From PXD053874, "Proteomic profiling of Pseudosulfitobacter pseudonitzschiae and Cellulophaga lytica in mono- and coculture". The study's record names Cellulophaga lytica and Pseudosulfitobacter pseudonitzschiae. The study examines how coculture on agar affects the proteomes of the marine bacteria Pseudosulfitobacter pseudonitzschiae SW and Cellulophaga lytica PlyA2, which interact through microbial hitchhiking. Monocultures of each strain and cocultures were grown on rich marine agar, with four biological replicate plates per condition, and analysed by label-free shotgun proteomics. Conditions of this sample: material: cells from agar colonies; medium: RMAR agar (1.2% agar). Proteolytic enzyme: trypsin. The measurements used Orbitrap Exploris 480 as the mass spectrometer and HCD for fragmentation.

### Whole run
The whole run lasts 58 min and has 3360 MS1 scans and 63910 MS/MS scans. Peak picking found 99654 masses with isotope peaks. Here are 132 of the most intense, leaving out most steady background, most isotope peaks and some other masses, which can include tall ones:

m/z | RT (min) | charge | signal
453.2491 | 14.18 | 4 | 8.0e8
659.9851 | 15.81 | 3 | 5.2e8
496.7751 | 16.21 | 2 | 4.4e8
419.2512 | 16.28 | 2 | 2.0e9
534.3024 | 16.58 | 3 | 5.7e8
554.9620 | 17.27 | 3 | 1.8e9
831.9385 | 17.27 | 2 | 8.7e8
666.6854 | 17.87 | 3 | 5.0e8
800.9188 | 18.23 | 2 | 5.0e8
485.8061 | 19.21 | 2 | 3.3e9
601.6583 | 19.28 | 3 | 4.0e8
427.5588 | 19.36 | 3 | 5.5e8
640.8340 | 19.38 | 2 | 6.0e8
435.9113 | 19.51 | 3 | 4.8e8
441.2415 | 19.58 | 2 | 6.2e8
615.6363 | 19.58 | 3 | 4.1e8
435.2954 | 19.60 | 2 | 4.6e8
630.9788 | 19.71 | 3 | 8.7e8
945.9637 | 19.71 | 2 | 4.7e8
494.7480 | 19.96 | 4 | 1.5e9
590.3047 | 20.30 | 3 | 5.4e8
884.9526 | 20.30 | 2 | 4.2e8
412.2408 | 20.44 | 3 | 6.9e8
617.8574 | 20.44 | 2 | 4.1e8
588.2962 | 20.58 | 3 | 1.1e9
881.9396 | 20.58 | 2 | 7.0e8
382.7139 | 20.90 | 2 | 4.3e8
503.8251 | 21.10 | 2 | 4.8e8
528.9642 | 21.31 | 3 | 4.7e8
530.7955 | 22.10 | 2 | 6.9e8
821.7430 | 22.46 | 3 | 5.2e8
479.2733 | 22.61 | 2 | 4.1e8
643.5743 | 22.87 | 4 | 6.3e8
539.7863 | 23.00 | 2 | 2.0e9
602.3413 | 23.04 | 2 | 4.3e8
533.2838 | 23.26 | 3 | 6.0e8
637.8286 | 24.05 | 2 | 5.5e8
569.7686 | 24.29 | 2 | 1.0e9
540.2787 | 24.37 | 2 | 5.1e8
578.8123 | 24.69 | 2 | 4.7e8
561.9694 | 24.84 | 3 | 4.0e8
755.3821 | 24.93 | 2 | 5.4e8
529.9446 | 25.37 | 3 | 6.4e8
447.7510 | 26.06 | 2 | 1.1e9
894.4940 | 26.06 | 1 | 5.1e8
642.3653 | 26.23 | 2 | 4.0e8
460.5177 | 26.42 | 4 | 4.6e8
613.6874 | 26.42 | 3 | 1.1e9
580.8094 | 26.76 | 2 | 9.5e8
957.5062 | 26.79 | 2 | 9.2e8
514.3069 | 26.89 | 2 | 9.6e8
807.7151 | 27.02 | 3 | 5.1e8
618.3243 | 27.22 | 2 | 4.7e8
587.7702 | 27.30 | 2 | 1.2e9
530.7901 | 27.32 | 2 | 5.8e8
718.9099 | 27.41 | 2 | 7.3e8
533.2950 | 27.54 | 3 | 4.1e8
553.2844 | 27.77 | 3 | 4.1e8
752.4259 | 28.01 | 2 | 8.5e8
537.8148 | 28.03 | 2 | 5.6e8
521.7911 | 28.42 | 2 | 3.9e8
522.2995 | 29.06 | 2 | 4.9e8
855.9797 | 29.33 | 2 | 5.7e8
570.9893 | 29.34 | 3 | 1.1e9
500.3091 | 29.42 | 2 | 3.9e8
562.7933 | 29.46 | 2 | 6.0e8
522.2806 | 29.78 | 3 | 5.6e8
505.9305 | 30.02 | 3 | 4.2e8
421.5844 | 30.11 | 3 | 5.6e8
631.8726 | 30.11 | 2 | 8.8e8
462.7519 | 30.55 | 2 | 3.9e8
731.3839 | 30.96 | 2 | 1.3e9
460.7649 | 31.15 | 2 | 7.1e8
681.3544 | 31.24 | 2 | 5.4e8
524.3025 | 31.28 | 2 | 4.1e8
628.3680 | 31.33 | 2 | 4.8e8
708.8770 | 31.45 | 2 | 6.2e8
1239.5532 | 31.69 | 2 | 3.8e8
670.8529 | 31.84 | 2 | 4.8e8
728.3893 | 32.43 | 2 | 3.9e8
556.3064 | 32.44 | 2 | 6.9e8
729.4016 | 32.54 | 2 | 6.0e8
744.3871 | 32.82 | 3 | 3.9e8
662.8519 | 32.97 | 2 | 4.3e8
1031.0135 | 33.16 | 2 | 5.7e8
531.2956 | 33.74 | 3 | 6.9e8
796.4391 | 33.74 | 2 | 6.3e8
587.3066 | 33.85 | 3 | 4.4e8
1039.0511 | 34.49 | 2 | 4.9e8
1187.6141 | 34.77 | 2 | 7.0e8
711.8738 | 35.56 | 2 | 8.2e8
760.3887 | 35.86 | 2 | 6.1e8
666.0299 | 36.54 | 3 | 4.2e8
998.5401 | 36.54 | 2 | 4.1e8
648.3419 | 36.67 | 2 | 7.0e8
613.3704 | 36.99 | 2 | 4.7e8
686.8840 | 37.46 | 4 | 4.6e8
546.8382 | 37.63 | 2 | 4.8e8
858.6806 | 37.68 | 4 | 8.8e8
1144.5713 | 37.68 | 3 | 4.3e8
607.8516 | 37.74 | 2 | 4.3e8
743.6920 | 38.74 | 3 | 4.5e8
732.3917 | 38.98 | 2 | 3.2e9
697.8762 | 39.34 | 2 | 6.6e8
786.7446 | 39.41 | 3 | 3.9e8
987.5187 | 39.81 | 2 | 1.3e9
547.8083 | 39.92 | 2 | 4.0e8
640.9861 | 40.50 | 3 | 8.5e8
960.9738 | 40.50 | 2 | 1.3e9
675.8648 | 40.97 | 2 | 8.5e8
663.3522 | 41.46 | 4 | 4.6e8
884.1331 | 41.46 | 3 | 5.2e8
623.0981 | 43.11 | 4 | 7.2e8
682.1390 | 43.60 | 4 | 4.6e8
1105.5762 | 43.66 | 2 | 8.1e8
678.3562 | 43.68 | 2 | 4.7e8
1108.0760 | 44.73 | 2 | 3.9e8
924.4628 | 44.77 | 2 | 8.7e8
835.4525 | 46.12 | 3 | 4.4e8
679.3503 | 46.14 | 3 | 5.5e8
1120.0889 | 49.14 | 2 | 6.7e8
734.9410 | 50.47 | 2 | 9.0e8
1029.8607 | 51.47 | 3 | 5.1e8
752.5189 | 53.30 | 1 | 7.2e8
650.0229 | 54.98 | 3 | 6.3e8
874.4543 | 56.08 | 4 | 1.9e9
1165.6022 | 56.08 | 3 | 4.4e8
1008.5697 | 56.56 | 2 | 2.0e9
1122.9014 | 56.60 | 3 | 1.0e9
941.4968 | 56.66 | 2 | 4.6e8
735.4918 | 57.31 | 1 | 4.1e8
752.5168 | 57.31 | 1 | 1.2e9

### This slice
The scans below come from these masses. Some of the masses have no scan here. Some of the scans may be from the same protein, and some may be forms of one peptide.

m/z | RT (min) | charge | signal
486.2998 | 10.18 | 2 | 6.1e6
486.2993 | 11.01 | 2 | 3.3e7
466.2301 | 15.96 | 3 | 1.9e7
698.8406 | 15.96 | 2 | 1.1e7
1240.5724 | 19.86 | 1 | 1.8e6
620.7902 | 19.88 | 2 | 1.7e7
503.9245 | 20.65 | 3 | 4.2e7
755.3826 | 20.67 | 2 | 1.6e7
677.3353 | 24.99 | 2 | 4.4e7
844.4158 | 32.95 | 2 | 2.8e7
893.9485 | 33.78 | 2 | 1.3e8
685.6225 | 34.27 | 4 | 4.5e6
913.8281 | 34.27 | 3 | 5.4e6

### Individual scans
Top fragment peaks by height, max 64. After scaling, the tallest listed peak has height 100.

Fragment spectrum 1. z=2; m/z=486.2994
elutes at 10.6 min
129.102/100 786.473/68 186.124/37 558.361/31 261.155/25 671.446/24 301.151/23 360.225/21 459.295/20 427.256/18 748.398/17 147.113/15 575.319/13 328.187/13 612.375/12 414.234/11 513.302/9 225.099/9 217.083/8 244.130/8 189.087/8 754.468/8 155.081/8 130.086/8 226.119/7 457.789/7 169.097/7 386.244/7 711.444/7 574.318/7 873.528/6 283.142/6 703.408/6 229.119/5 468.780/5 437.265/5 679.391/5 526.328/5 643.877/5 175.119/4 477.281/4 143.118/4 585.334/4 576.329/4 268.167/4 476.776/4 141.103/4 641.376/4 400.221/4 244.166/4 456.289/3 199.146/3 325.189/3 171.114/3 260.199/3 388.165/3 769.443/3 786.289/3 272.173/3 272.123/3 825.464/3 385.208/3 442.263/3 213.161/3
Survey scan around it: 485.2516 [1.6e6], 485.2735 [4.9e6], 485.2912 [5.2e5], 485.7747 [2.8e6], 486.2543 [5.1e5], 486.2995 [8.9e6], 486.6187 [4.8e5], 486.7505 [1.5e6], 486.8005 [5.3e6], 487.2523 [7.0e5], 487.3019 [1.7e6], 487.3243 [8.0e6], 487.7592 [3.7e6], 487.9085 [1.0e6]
Match: GKDIVVVNK - 99%
From: 3-hydroxyacyl-CoA dehydrogenase NAD-binding protein (Celly_2545, F0RIL8)
Interpreted peaks: y1-H2O at 129.10; y1-NH3 at 130.09; y1 at 147.11; b2-NH3 at 169.10; b2 at 186.12; internal VV at 199.15; internal IV at 213.16; internal DI at 229.12; y2-NH3 at 244.13; y2 at 261.16; b3-H2O at 283.14; b3 at 301.15; internal DIV at 328.19; y3 at 360.23; b4 at 414.23; internal DIVV at 427.26; y4-NH3 at 442.26; y8^2 at 457.79; y4 at 459.30; b5 at 513.30; y5 at 558.36; b6 at 612.38; y6 at 671.45; b7 at 711.44; y7-NH3 at 769.44; y7 at 786.47

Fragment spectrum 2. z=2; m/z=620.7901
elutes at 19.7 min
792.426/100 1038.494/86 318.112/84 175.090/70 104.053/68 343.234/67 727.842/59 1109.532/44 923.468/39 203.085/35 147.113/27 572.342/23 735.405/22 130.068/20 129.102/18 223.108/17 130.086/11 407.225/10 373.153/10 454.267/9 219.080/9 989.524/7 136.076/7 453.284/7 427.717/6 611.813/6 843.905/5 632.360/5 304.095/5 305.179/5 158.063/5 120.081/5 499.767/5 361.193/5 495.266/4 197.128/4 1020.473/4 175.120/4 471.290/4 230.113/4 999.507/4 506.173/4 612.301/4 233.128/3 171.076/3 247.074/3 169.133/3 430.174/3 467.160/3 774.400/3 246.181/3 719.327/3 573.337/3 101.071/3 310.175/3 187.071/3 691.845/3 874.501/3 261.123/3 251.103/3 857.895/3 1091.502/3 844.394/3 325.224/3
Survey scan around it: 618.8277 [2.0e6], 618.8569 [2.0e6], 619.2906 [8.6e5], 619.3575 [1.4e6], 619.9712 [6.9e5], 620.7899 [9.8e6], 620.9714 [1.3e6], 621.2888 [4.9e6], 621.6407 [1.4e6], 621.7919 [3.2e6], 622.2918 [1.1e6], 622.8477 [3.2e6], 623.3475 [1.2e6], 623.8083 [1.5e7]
Match: MADMGYTQPVK - 99%
From: 3-hydroxyacyl-CoA dehydrogenase NAD-binding protein (Celly_2545, F0RIL8)
Interpreted peaks: imm Q at 101.07; imm M at 104.05; y1-H2O at 129.10; y1-NH3 at 130.09; imm Y at 136.08; y1 at 147.11; internal PV-CO at 169.13; a2 at 175.09; internal AD at 187.07; internal PV at 197.13; b2 at 203.09; internal DM-CO at 219.08; internal TQ at 230.11; y2 at 246.18; internal DM at 247.07; internal DMG at 304.10; b3 at 318.11; y3-H2O at 325.22; y3 at 343.23; y4-H2O at 453.28; y4-NH3 at 454.27; internal DMGY at 467.16; y4 at 471.29; b5 at 506.17; y5 at 572.34; y6 at 735.41; y7 at 792.43; y8 at 923.47; y9 at 1038.49; y10 at 1109.53

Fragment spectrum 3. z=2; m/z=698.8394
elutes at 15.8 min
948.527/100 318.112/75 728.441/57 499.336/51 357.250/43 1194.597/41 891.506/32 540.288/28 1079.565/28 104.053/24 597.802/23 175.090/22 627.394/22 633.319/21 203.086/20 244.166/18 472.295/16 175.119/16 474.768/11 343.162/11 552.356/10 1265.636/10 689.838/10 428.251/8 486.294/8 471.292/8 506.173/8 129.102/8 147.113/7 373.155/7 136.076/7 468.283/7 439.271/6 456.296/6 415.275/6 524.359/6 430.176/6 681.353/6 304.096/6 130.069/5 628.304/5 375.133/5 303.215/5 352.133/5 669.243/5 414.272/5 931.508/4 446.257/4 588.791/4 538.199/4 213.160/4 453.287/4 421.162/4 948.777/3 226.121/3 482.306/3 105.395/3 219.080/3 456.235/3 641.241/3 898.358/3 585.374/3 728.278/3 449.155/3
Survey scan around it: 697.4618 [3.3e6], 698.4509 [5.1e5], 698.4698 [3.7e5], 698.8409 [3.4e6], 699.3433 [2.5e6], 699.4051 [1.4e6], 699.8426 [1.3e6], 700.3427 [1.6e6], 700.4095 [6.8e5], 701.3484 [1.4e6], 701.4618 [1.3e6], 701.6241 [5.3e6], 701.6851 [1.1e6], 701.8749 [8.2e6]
Against scan 2, this peptide measures about 156.10 Da heavier. Recurring here: that scan's b2, b3 and b5. Shifted by that mass: scan 2's y1 to 303.22 (y2 here), y3 to 499.34 (y4 here), y4 to 627.39 (y5 here), y5 to 728.44 (y6 here), y6 to 891.51 (y7 here).
Match: MADMGYTQPVKR - 99%
From: 3-hydroxyacyl-CoA dehydrogenase NAD-binding protein (Celly_2545, F0RIL8)
Interpreted peaks: imm M at 104.05; imm Y at 136.08; a2 at 175.09; y1 at 175.12; b2 at 203.09; internal QP at 226.12; y2 at 303.22; internal DMG at 304.10; b3 at 318.11; internal MGY at 352.13; internal ADMG at 375.13; y7^2 at 446.26; b4 at 449.16; y8^2 at 474.77; y4-NH3 at 482.31; y4 at 499.34; b5 at 506.17; y9^2 at 540.29; y10-H2O^2 at 588.79; y10^2 at 597.80; y5 at 627.39; y11^2 at 633.32; a6 at 641.24; b6 at 669.24; p-H2O^2 at 689.84; y6 at 728.44; y7 at 891.51; y8-NH3 at 931.51; y8 at 948.53; y9 at 1079.57; y10 at 1194.60; y11 at 1265.64

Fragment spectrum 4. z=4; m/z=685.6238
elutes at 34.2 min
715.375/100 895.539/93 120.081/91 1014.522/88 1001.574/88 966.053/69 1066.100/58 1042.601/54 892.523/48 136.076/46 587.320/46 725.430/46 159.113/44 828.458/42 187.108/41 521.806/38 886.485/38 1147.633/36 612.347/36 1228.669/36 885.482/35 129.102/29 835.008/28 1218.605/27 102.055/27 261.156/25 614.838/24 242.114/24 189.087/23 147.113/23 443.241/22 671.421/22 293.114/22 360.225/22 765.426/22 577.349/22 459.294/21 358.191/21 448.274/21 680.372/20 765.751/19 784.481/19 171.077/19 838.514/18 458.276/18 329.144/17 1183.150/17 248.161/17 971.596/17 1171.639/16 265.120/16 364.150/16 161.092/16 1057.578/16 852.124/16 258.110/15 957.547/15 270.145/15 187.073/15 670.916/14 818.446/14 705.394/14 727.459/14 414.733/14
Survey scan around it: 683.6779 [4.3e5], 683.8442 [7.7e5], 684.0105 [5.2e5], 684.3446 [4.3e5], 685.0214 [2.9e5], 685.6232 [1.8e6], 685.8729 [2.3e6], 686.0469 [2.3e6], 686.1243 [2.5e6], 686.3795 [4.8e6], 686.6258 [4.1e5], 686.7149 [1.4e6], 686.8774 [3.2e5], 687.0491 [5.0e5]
Relative to scan 1, the neutral mass is about 1767.88 Da heavier. The peaks in common include scan 1's y1, y2, y3 and y4.
Match: VSTSAYEAFDTNLLQKGKDIVVVNK - 99%
From: 3-hydroxyacyl-CoA dehydrogenase NAD-binding protein (Celly_2545, F0RIL8)
Interpreted peaks: imm E at 102.06; imm F at 120.08; y1-H2O at 129.10; imm Y at 136.08; y1 at 147.11; a2 at 159.11; b2 at 187.11; y2 at 261.16; b3-H2O at 270.15; y3 at 360.23; internal AYE at 364.15; y4 at 459.29; y12^2 at 670.92; y12^2 isotope at 671.42; y13^2 at 727.46; y20^3 at 765.43; y14^2 at 784.48; y15^2 at 835.01; y16^2 at 892.52; y17-NH3^2 at 957.55; y17^2 at 966.05; y9 at 971.60; y18^2 at 1001.57; y19-NH3^2 at 1057.58; y19^2 at 1066.10; y20^2 at 1147.63; y21^2 at 1183.15
Further peaks fit a co-eluting peptide: RTSLEQLGEFGLINHLTK [z=3] - y2 at 248.16; b4 at 458.28; b5 at 587.32; y5 at 612.35; b6 at 715.38; y6 at 725.43; b7 at 828.46; y7 at 838.51; b8 at 885.48; y8 at 895.54; b9 at 1014.52; y9 at 1042.60; y11 at 1228.67

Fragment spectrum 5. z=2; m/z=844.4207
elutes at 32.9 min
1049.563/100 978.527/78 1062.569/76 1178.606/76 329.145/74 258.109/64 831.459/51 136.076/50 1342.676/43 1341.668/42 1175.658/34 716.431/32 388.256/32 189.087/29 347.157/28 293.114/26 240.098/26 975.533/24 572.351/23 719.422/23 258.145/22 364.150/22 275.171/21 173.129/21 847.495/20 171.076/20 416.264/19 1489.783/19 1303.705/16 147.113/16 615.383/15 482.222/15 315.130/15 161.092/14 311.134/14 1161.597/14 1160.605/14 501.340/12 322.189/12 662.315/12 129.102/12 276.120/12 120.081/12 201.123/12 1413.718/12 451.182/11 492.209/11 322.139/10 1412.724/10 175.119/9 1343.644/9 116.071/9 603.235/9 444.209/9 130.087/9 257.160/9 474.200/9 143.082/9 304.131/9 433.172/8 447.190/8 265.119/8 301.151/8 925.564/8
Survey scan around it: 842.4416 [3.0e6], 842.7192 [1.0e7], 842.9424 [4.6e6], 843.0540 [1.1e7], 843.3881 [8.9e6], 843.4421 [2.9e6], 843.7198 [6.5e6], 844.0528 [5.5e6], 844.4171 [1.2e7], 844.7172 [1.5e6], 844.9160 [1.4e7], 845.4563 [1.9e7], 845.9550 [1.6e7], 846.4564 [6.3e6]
Match: STSAYEAFDTNLLQK - 90%
From: 3-hydroxyacyl-CoA dehydrogenase NAD-binding protein (Celly_2545, F0RIL8)
Interpreted peaks: imm F at 120.08; y1-H2O at 129.10; y1-NH3 at 130.09; imm Y at 136.08; y1 at 147.11; a2 at 161.09; b2-H2O at 171.08; b2 at 189.09; y2-H2O at 257.16; b3-H2O at 258.11; y2-NH3 at 258.15; internal YE-CO at 265.12; y2 at 275.17; b3 at 276.12; internal YE at 293.11; internal SAY-H2O at 304.13; internal SAY at 322.14; b4-H2O at 329.15; b4 at 347.16; internal AYE at 364.15; y3 at 388.26; internal DTNL at 444.21; internal SAYE at 451.18; b5-H2O at 492.21; y4 at 501.34; y5 at 615.38; y6 at 716.43; y7 at 831.46; y8 at 978.53; y9 at 1049.56; y10-H2O at 1160.61; y10 at 1178.61; y11 at 1341.67; y11 isotope at 1342.68

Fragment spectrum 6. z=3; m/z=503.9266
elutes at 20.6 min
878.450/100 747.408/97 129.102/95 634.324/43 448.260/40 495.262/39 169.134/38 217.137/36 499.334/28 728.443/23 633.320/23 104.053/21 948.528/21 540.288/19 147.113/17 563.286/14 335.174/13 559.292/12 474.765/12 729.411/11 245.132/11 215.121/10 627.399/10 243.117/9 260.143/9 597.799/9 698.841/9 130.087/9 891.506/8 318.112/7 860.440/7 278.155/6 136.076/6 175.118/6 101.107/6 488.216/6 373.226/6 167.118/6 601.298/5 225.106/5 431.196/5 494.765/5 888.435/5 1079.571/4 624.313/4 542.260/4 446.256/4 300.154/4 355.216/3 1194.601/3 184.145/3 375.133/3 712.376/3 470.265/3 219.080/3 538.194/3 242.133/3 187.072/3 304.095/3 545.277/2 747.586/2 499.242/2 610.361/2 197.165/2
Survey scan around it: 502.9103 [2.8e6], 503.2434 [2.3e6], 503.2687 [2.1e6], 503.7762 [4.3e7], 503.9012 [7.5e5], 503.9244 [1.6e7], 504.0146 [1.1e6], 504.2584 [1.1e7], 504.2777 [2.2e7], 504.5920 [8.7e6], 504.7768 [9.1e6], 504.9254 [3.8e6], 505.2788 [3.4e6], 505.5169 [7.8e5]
Against scan 3, this peptide measures about 113.09 Da heavier. Recurring here: scan 3's y7^2, y8, y8^2, y9, y9^2, y10, y10^2 and y11^2. Shifted by that mass: that scan's b3 to 431.20 (b4 here).
Match: LMADMGYTQPVKR - 99%
From: 3-hydroxyacyl-CoA dehydrogenase NAD-binding protein (Celly_2545, F0RIL8)
Interpreted peaks: imm K at 101.11; imm M at 104.05; imm Y at 136.08; y1 at 175.12; a2 at 217.14; b2 at 245.13; internal DMG at 304.10; internal MAD at 318.11; internal ADMG at 375.13; b4 at 431.20; y7^2 at 446.26; y8^2 at 474.77; y4 at 499.33; y9^2 at 540.29; y10^2 at 597.80; y5-NH3 at 610.36; y11-H2O^2 at 624.31; y5 at 627.40; y11^2 at 633.32; y12^2 at 698.84; y6 at 728.44; y7 at 891.51; y8 at 948.53; y9 at 1079.57; y10 at 1194.60

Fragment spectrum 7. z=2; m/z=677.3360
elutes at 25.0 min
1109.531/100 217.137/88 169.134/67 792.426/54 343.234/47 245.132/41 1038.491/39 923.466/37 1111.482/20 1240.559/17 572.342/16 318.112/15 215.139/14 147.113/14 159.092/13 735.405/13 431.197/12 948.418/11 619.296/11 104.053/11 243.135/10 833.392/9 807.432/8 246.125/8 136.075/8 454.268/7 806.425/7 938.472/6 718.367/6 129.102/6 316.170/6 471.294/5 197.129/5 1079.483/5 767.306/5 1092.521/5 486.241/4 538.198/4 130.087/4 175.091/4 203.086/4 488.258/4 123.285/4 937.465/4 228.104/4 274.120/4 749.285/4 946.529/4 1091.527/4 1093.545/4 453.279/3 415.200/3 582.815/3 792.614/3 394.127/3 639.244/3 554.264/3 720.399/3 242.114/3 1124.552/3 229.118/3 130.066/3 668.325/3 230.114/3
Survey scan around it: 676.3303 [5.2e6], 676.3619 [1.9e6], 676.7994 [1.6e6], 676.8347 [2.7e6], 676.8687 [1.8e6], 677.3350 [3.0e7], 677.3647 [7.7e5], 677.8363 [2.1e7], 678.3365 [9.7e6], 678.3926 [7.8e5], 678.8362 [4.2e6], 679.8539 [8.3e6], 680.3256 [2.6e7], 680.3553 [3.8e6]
Against scan 2, the neutral mass is about 113.09 Da heavier. Shared peaks include that scan's y3, y4, y5, y6, y7, y8, y9 and y10. Moved by the same mass: that scan's b2 to 316.17 (b3 here), b3 to 431.20 (b4 here).
Match: LMADMGYTQPVK - 99%
From: 3-hydroxyacyl-CoA dehydrogenase NAD-binding protein (Celly_2545, F0RIL8)
Interpreted peaks: imm M at 104.05; y1-H2O at 129.10; y1-NH3 at 130.09; imm Y at 136.08; y1 at 147.11; internal PV-CO at 169.13; internal MA-CO at 175.09; internal PV at 197.13; internal MA at 203.09; a2 at 217.14; internal TQ at 230.11; b2 at 245.13; b3 at 316.17; internal MAD at 318.11; y3 at 343.23; b4 at 431.20; y4-NH3 at 454.27; y4 at 471.29; y5 at 572.34; p-H2O^2 at 668.33; y6 at 735.41; y7 at 792.43; y8 at 923.47; y9 at 1038.49; y10-H2O at 1091.53; y10-H2O isotope at 1092.52; y10 at 1109.53

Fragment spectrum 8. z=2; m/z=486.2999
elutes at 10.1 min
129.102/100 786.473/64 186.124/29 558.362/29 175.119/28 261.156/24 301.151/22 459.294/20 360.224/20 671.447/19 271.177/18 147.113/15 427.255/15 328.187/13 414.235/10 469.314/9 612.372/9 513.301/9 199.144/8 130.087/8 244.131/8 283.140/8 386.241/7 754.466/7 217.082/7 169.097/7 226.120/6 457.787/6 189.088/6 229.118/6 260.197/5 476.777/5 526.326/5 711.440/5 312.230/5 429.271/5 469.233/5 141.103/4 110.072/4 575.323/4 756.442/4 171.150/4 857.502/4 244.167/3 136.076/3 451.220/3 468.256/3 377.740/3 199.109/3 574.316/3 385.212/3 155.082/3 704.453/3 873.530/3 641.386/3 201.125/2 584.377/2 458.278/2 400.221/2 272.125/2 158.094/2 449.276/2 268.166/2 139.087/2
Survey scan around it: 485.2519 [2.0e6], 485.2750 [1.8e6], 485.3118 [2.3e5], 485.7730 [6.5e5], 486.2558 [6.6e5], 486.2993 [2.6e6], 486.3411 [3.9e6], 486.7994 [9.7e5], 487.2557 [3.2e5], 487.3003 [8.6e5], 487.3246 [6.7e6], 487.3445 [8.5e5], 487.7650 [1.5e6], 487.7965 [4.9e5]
The same precursor as scan 1. Recurring here: scan 1's y1, y2, y3, y4, y5, y6, y7 and y8^2.
Match: GKDIVVVNK - 99%
From: 3-hydroxyacyl-CoA dehydrogenase NAD-binding protein (Celly_2545, F0RIL8)
Interpreted peaks: y1-H2O at 129.10; y1-NH3 at 130.09; y1 at 147.11; b2-NH3 at 169.10; internal VV-CO at 171.15; b2 at 186.12; b4-NH3^2 at 199.11; internal VV at 199.14; internal DI-CO at 201.13; internal DI at 229.12; y2-NH3 at 244.13; y2 at 261.16; b3-H2O at 283.14; b3 at 301.15; internal IVV at 312.23; internal DIV at 328.19; y3 at 360.22; a4 at 386.24; b4 at 414.24; internal DIVV at 427.26; y8-NH3^2 at 449.28; y8^2 at 457.79; y4 at 459.29; b5 at 513.30; y5 at 558.36; a6 at 584.38; b6 at 612.37; y6 at 671.45; b7 at 711.44; y7 at 786.47

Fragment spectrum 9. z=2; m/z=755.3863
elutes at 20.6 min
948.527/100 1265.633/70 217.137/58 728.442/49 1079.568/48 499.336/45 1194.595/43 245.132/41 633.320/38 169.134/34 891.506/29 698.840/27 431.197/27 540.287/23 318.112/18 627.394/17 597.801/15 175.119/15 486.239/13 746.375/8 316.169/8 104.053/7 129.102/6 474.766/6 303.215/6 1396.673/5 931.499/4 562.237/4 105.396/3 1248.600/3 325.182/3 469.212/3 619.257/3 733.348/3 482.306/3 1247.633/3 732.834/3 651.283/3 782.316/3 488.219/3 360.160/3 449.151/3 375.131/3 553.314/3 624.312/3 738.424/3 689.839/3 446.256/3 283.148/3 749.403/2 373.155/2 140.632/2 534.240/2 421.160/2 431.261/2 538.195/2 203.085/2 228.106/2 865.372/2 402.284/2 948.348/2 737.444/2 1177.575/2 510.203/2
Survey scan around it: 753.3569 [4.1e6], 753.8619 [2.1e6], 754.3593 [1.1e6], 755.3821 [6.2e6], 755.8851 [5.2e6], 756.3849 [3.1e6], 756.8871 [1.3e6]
Same neutral mass as scan 6, in a different charge state and at about the same time. Recurring here: scan 6's y8, y8^2, y9, y9^2, y10, y10^2, y11^2 and y12^2.
Match: LMADMGYTQPVKR - 99%
From: 3-hydroxyacyl-CoA dehydrogenase NAD-binding protein (Celly_2545, F0RIL8)
Interpreted peaks: imm M at 104.05; y1 at 175.12; internal MA at 203.09; a2 at 217.14; b2 at 245.13; y2 at 303.22; b3 at 316.17; internal MAD at 318.11; internal ADMG at 375.13; y3 at 402.28; b4 at 431.20; y7^2 at 446.26; internal MADM at 449.15; y8^2 at 474.77; y4-NH3 at 482.31; y4 at 499.34; a5 at 534.24; y9^2 at 540.29; b5 at 562.24; y10^2 at 597.80; b6 at 619.26; y11-H2O^2 at 624.31; y5 at 627.39; y11^2 at 633.32; y12-H2O^2 at 689.84; y12^2 at 698.84; y6 at 728.44; p-H2O^2 at 746.38; b7 at 782.32; y7 at 891.51; y8-NH3 at 931.50; y8 at 948.53; y9 at 1079.57; y10-NH3 at 1177.58; y10 at 1194.60; y11-NH3 at 1248.60; y11 at 1265.63; y12 at 1396.67

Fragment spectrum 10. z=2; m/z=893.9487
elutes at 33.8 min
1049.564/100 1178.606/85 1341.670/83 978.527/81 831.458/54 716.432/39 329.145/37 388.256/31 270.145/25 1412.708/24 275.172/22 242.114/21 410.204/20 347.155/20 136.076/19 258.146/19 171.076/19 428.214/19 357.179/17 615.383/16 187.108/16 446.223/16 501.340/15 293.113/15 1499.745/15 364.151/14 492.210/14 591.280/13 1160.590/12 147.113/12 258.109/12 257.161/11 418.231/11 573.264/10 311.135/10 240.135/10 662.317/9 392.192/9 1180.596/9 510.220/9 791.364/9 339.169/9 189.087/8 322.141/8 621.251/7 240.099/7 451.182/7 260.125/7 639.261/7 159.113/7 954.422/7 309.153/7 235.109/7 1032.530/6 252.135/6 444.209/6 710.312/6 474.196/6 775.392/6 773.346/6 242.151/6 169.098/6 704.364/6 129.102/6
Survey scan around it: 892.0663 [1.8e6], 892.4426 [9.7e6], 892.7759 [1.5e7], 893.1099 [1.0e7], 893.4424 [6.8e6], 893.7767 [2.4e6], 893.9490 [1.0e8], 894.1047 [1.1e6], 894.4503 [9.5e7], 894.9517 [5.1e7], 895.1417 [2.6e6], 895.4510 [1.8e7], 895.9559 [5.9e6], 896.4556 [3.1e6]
Relative to scan 5, the neutral mass is about 99.06 Da heavier. Shared peaks include that scan's y4, y5, y6, y7, y8, y9, y10 and y11. Moved by the same mass: that scan's b4 to 446.22 (b5 here).
Match: VSTSAYEAFDTNLLQK - 99%
From: 3-hydroxyacyl-CoA dehydrogenase NAD-binding protein (Celly_2545, F0RIL8)
Interpreted peaks: y1-H2O at 129.10; imm Y at 136.08; y1 at 147.11; a2 at 159.11; b2-H2O at 169.10; internal ST-H2O at 171.08; b2 at 187.11; internal ST at 189.09; internal AY at 235.11; internal TSA-H2O at 242.11; internal LQ at 242.15; y2-H2O at 257.16; y2-NH3 at 258.15; internal TSA at 260.13; b3-H2O at 270.15; y2 at 275.17; internal YE at 293.11; internal SAY at 322.14; internal STSA at 347.16; b4-H2O at 357.18; internal AYE at 364.15; y3 at 388.26; a5 at 418.23; b5-H2O at 428.21; internal DTNL at 444.21; b5 at 446.22; internal SAYE at 451.18; y4 at 501.34; b6-H2O at 591.28; y5 at 615.38; y6 at 716.43; b8-H2O at 791.36; y7 at 831.46; y8 at 978.53; y9-NH3 at 1032.53; y9 at 1049.56; y10-H2O at 1160.59; y10 at 1178.61; y11 at 1341.67; y12 at 1412.71; y13 at 1499.75

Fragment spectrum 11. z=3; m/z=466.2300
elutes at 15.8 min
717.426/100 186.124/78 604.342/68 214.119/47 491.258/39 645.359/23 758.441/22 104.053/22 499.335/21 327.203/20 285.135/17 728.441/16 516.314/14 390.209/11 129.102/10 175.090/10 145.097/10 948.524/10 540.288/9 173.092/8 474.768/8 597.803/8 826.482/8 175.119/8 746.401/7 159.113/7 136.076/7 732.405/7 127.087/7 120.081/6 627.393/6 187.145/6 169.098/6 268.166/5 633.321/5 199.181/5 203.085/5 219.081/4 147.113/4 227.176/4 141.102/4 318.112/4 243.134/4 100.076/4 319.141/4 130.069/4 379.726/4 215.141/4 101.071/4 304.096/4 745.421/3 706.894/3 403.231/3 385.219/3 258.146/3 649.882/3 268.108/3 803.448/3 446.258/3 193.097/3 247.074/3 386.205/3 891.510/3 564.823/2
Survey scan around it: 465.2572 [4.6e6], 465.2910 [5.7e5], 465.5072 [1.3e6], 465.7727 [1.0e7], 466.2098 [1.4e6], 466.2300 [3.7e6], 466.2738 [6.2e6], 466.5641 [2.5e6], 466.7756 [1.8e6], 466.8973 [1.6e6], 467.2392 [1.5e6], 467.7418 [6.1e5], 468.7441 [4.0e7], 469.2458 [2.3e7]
Same neutral mass as scan 3, in a different charge state and at about the same time. Shared peaks include scan 3's y6, y7, y7^2, y8, y8^2, y9^2, y10^2 and y11^2.
Match: MADMGYTQPVKR - 99%
From: 3-hydroxyacyl-CoA dehydrogenase NAD-binding protein (Celly_2545, F0RIL8)
Interpreted peaks: imm Q at 101.07; imm M at 104.05; imm Y at 136.08; a2 at 175.09; y1 at 175.12; b2 at 203.09; b3 at 318.11; y7^2 at 446.26; y8^2 at 474.77; y4 at 499.34; y9^2 at 540.29; y10^2 at 597.80; y5 at 627.39; y11^2 at 633.32; y6 at 728.44; y7 at 891.51; y8 at 948.52

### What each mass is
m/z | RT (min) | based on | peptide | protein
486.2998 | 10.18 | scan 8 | GKDIVVVNK | 3-hydroxyacyl-CoA dehydrogenase NAD-binding protein (F0RIL8)
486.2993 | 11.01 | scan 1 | GKDIVVVNK | 3-hydroxyacyl-CoA dehydrogenase NAD-binding protein (F0RIL8)
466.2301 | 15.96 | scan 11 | MADMGYTQPVKR | 3-hydroxyacyl-CoA dehydrogenase NAD-binding protein (F0RIL8)
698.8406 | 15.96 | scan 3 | MADMGYTQPVKR | 3-hydroxyacyl-CoA dehydrogenase NAD-binding protein (F0RIL8)
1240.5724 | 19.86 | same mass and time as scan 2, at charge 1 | MADMGYTQPVK | 3-hydroxyacyl-CoA dehydrogenase NAD-binding protein (F0RIL8)
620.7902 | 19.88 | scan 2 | MADMGYTQPVK | 3-hydroxyacyl-CoA dehydrogenase NAD-binding protein (F0RIL8)
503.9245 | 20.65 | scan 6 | LMADMGYTQPVKR | 3-hydroxyacyl-CoA dehydrogenase NAD-binding protein (F0RIL8)
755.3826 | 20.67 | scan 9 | LMADMGYTQPVKR | 3-hydroxyacyl-CoA dehydrogenase NAD-binding protein (F0RIL8)
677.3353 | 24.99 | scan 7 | LMADMGYTQPVK | 3-hydroxyacyl-CoA dehydrogenase NAD-binding protein (F0RIL8)
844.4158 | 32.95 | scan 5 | STSAYEAFDTNLLQK | 3-hydroxyacyl-CoA dehydrogenase NAD-binding protein (F0RIL8)
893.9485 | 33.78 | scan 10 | VSTSAYEAFDTNLLQK | 3-hydroxyacyl-CoA dehydrogenase NAD-binding protein (F0RIL8)
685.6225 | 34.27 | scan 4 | VSTSAYEAFDTNLLQKGKDIVVVNK | 3-hydroxyacyl-CoA dehydrogenase NAD-binding protein (F0RIL8)
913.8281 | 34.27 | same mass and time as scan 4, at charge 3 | VSTSAYEAFDTNLLQKGKDIVVVNK | 3-hydroxyacyl-CoA dehydrogenase NAD-binding protein (F0RIL8)

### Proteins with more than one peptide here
- Scans 1, 2, 3, 4, 5, 6, 7, 8, 9, 10 and 11: 8 peptides of 3-hydroxyacyl-CoA dehydrogenase NAD-binding protein (Celly_2545, F0RIL8). These scans cover residues 661-685 and 698-710 of its 801 residues.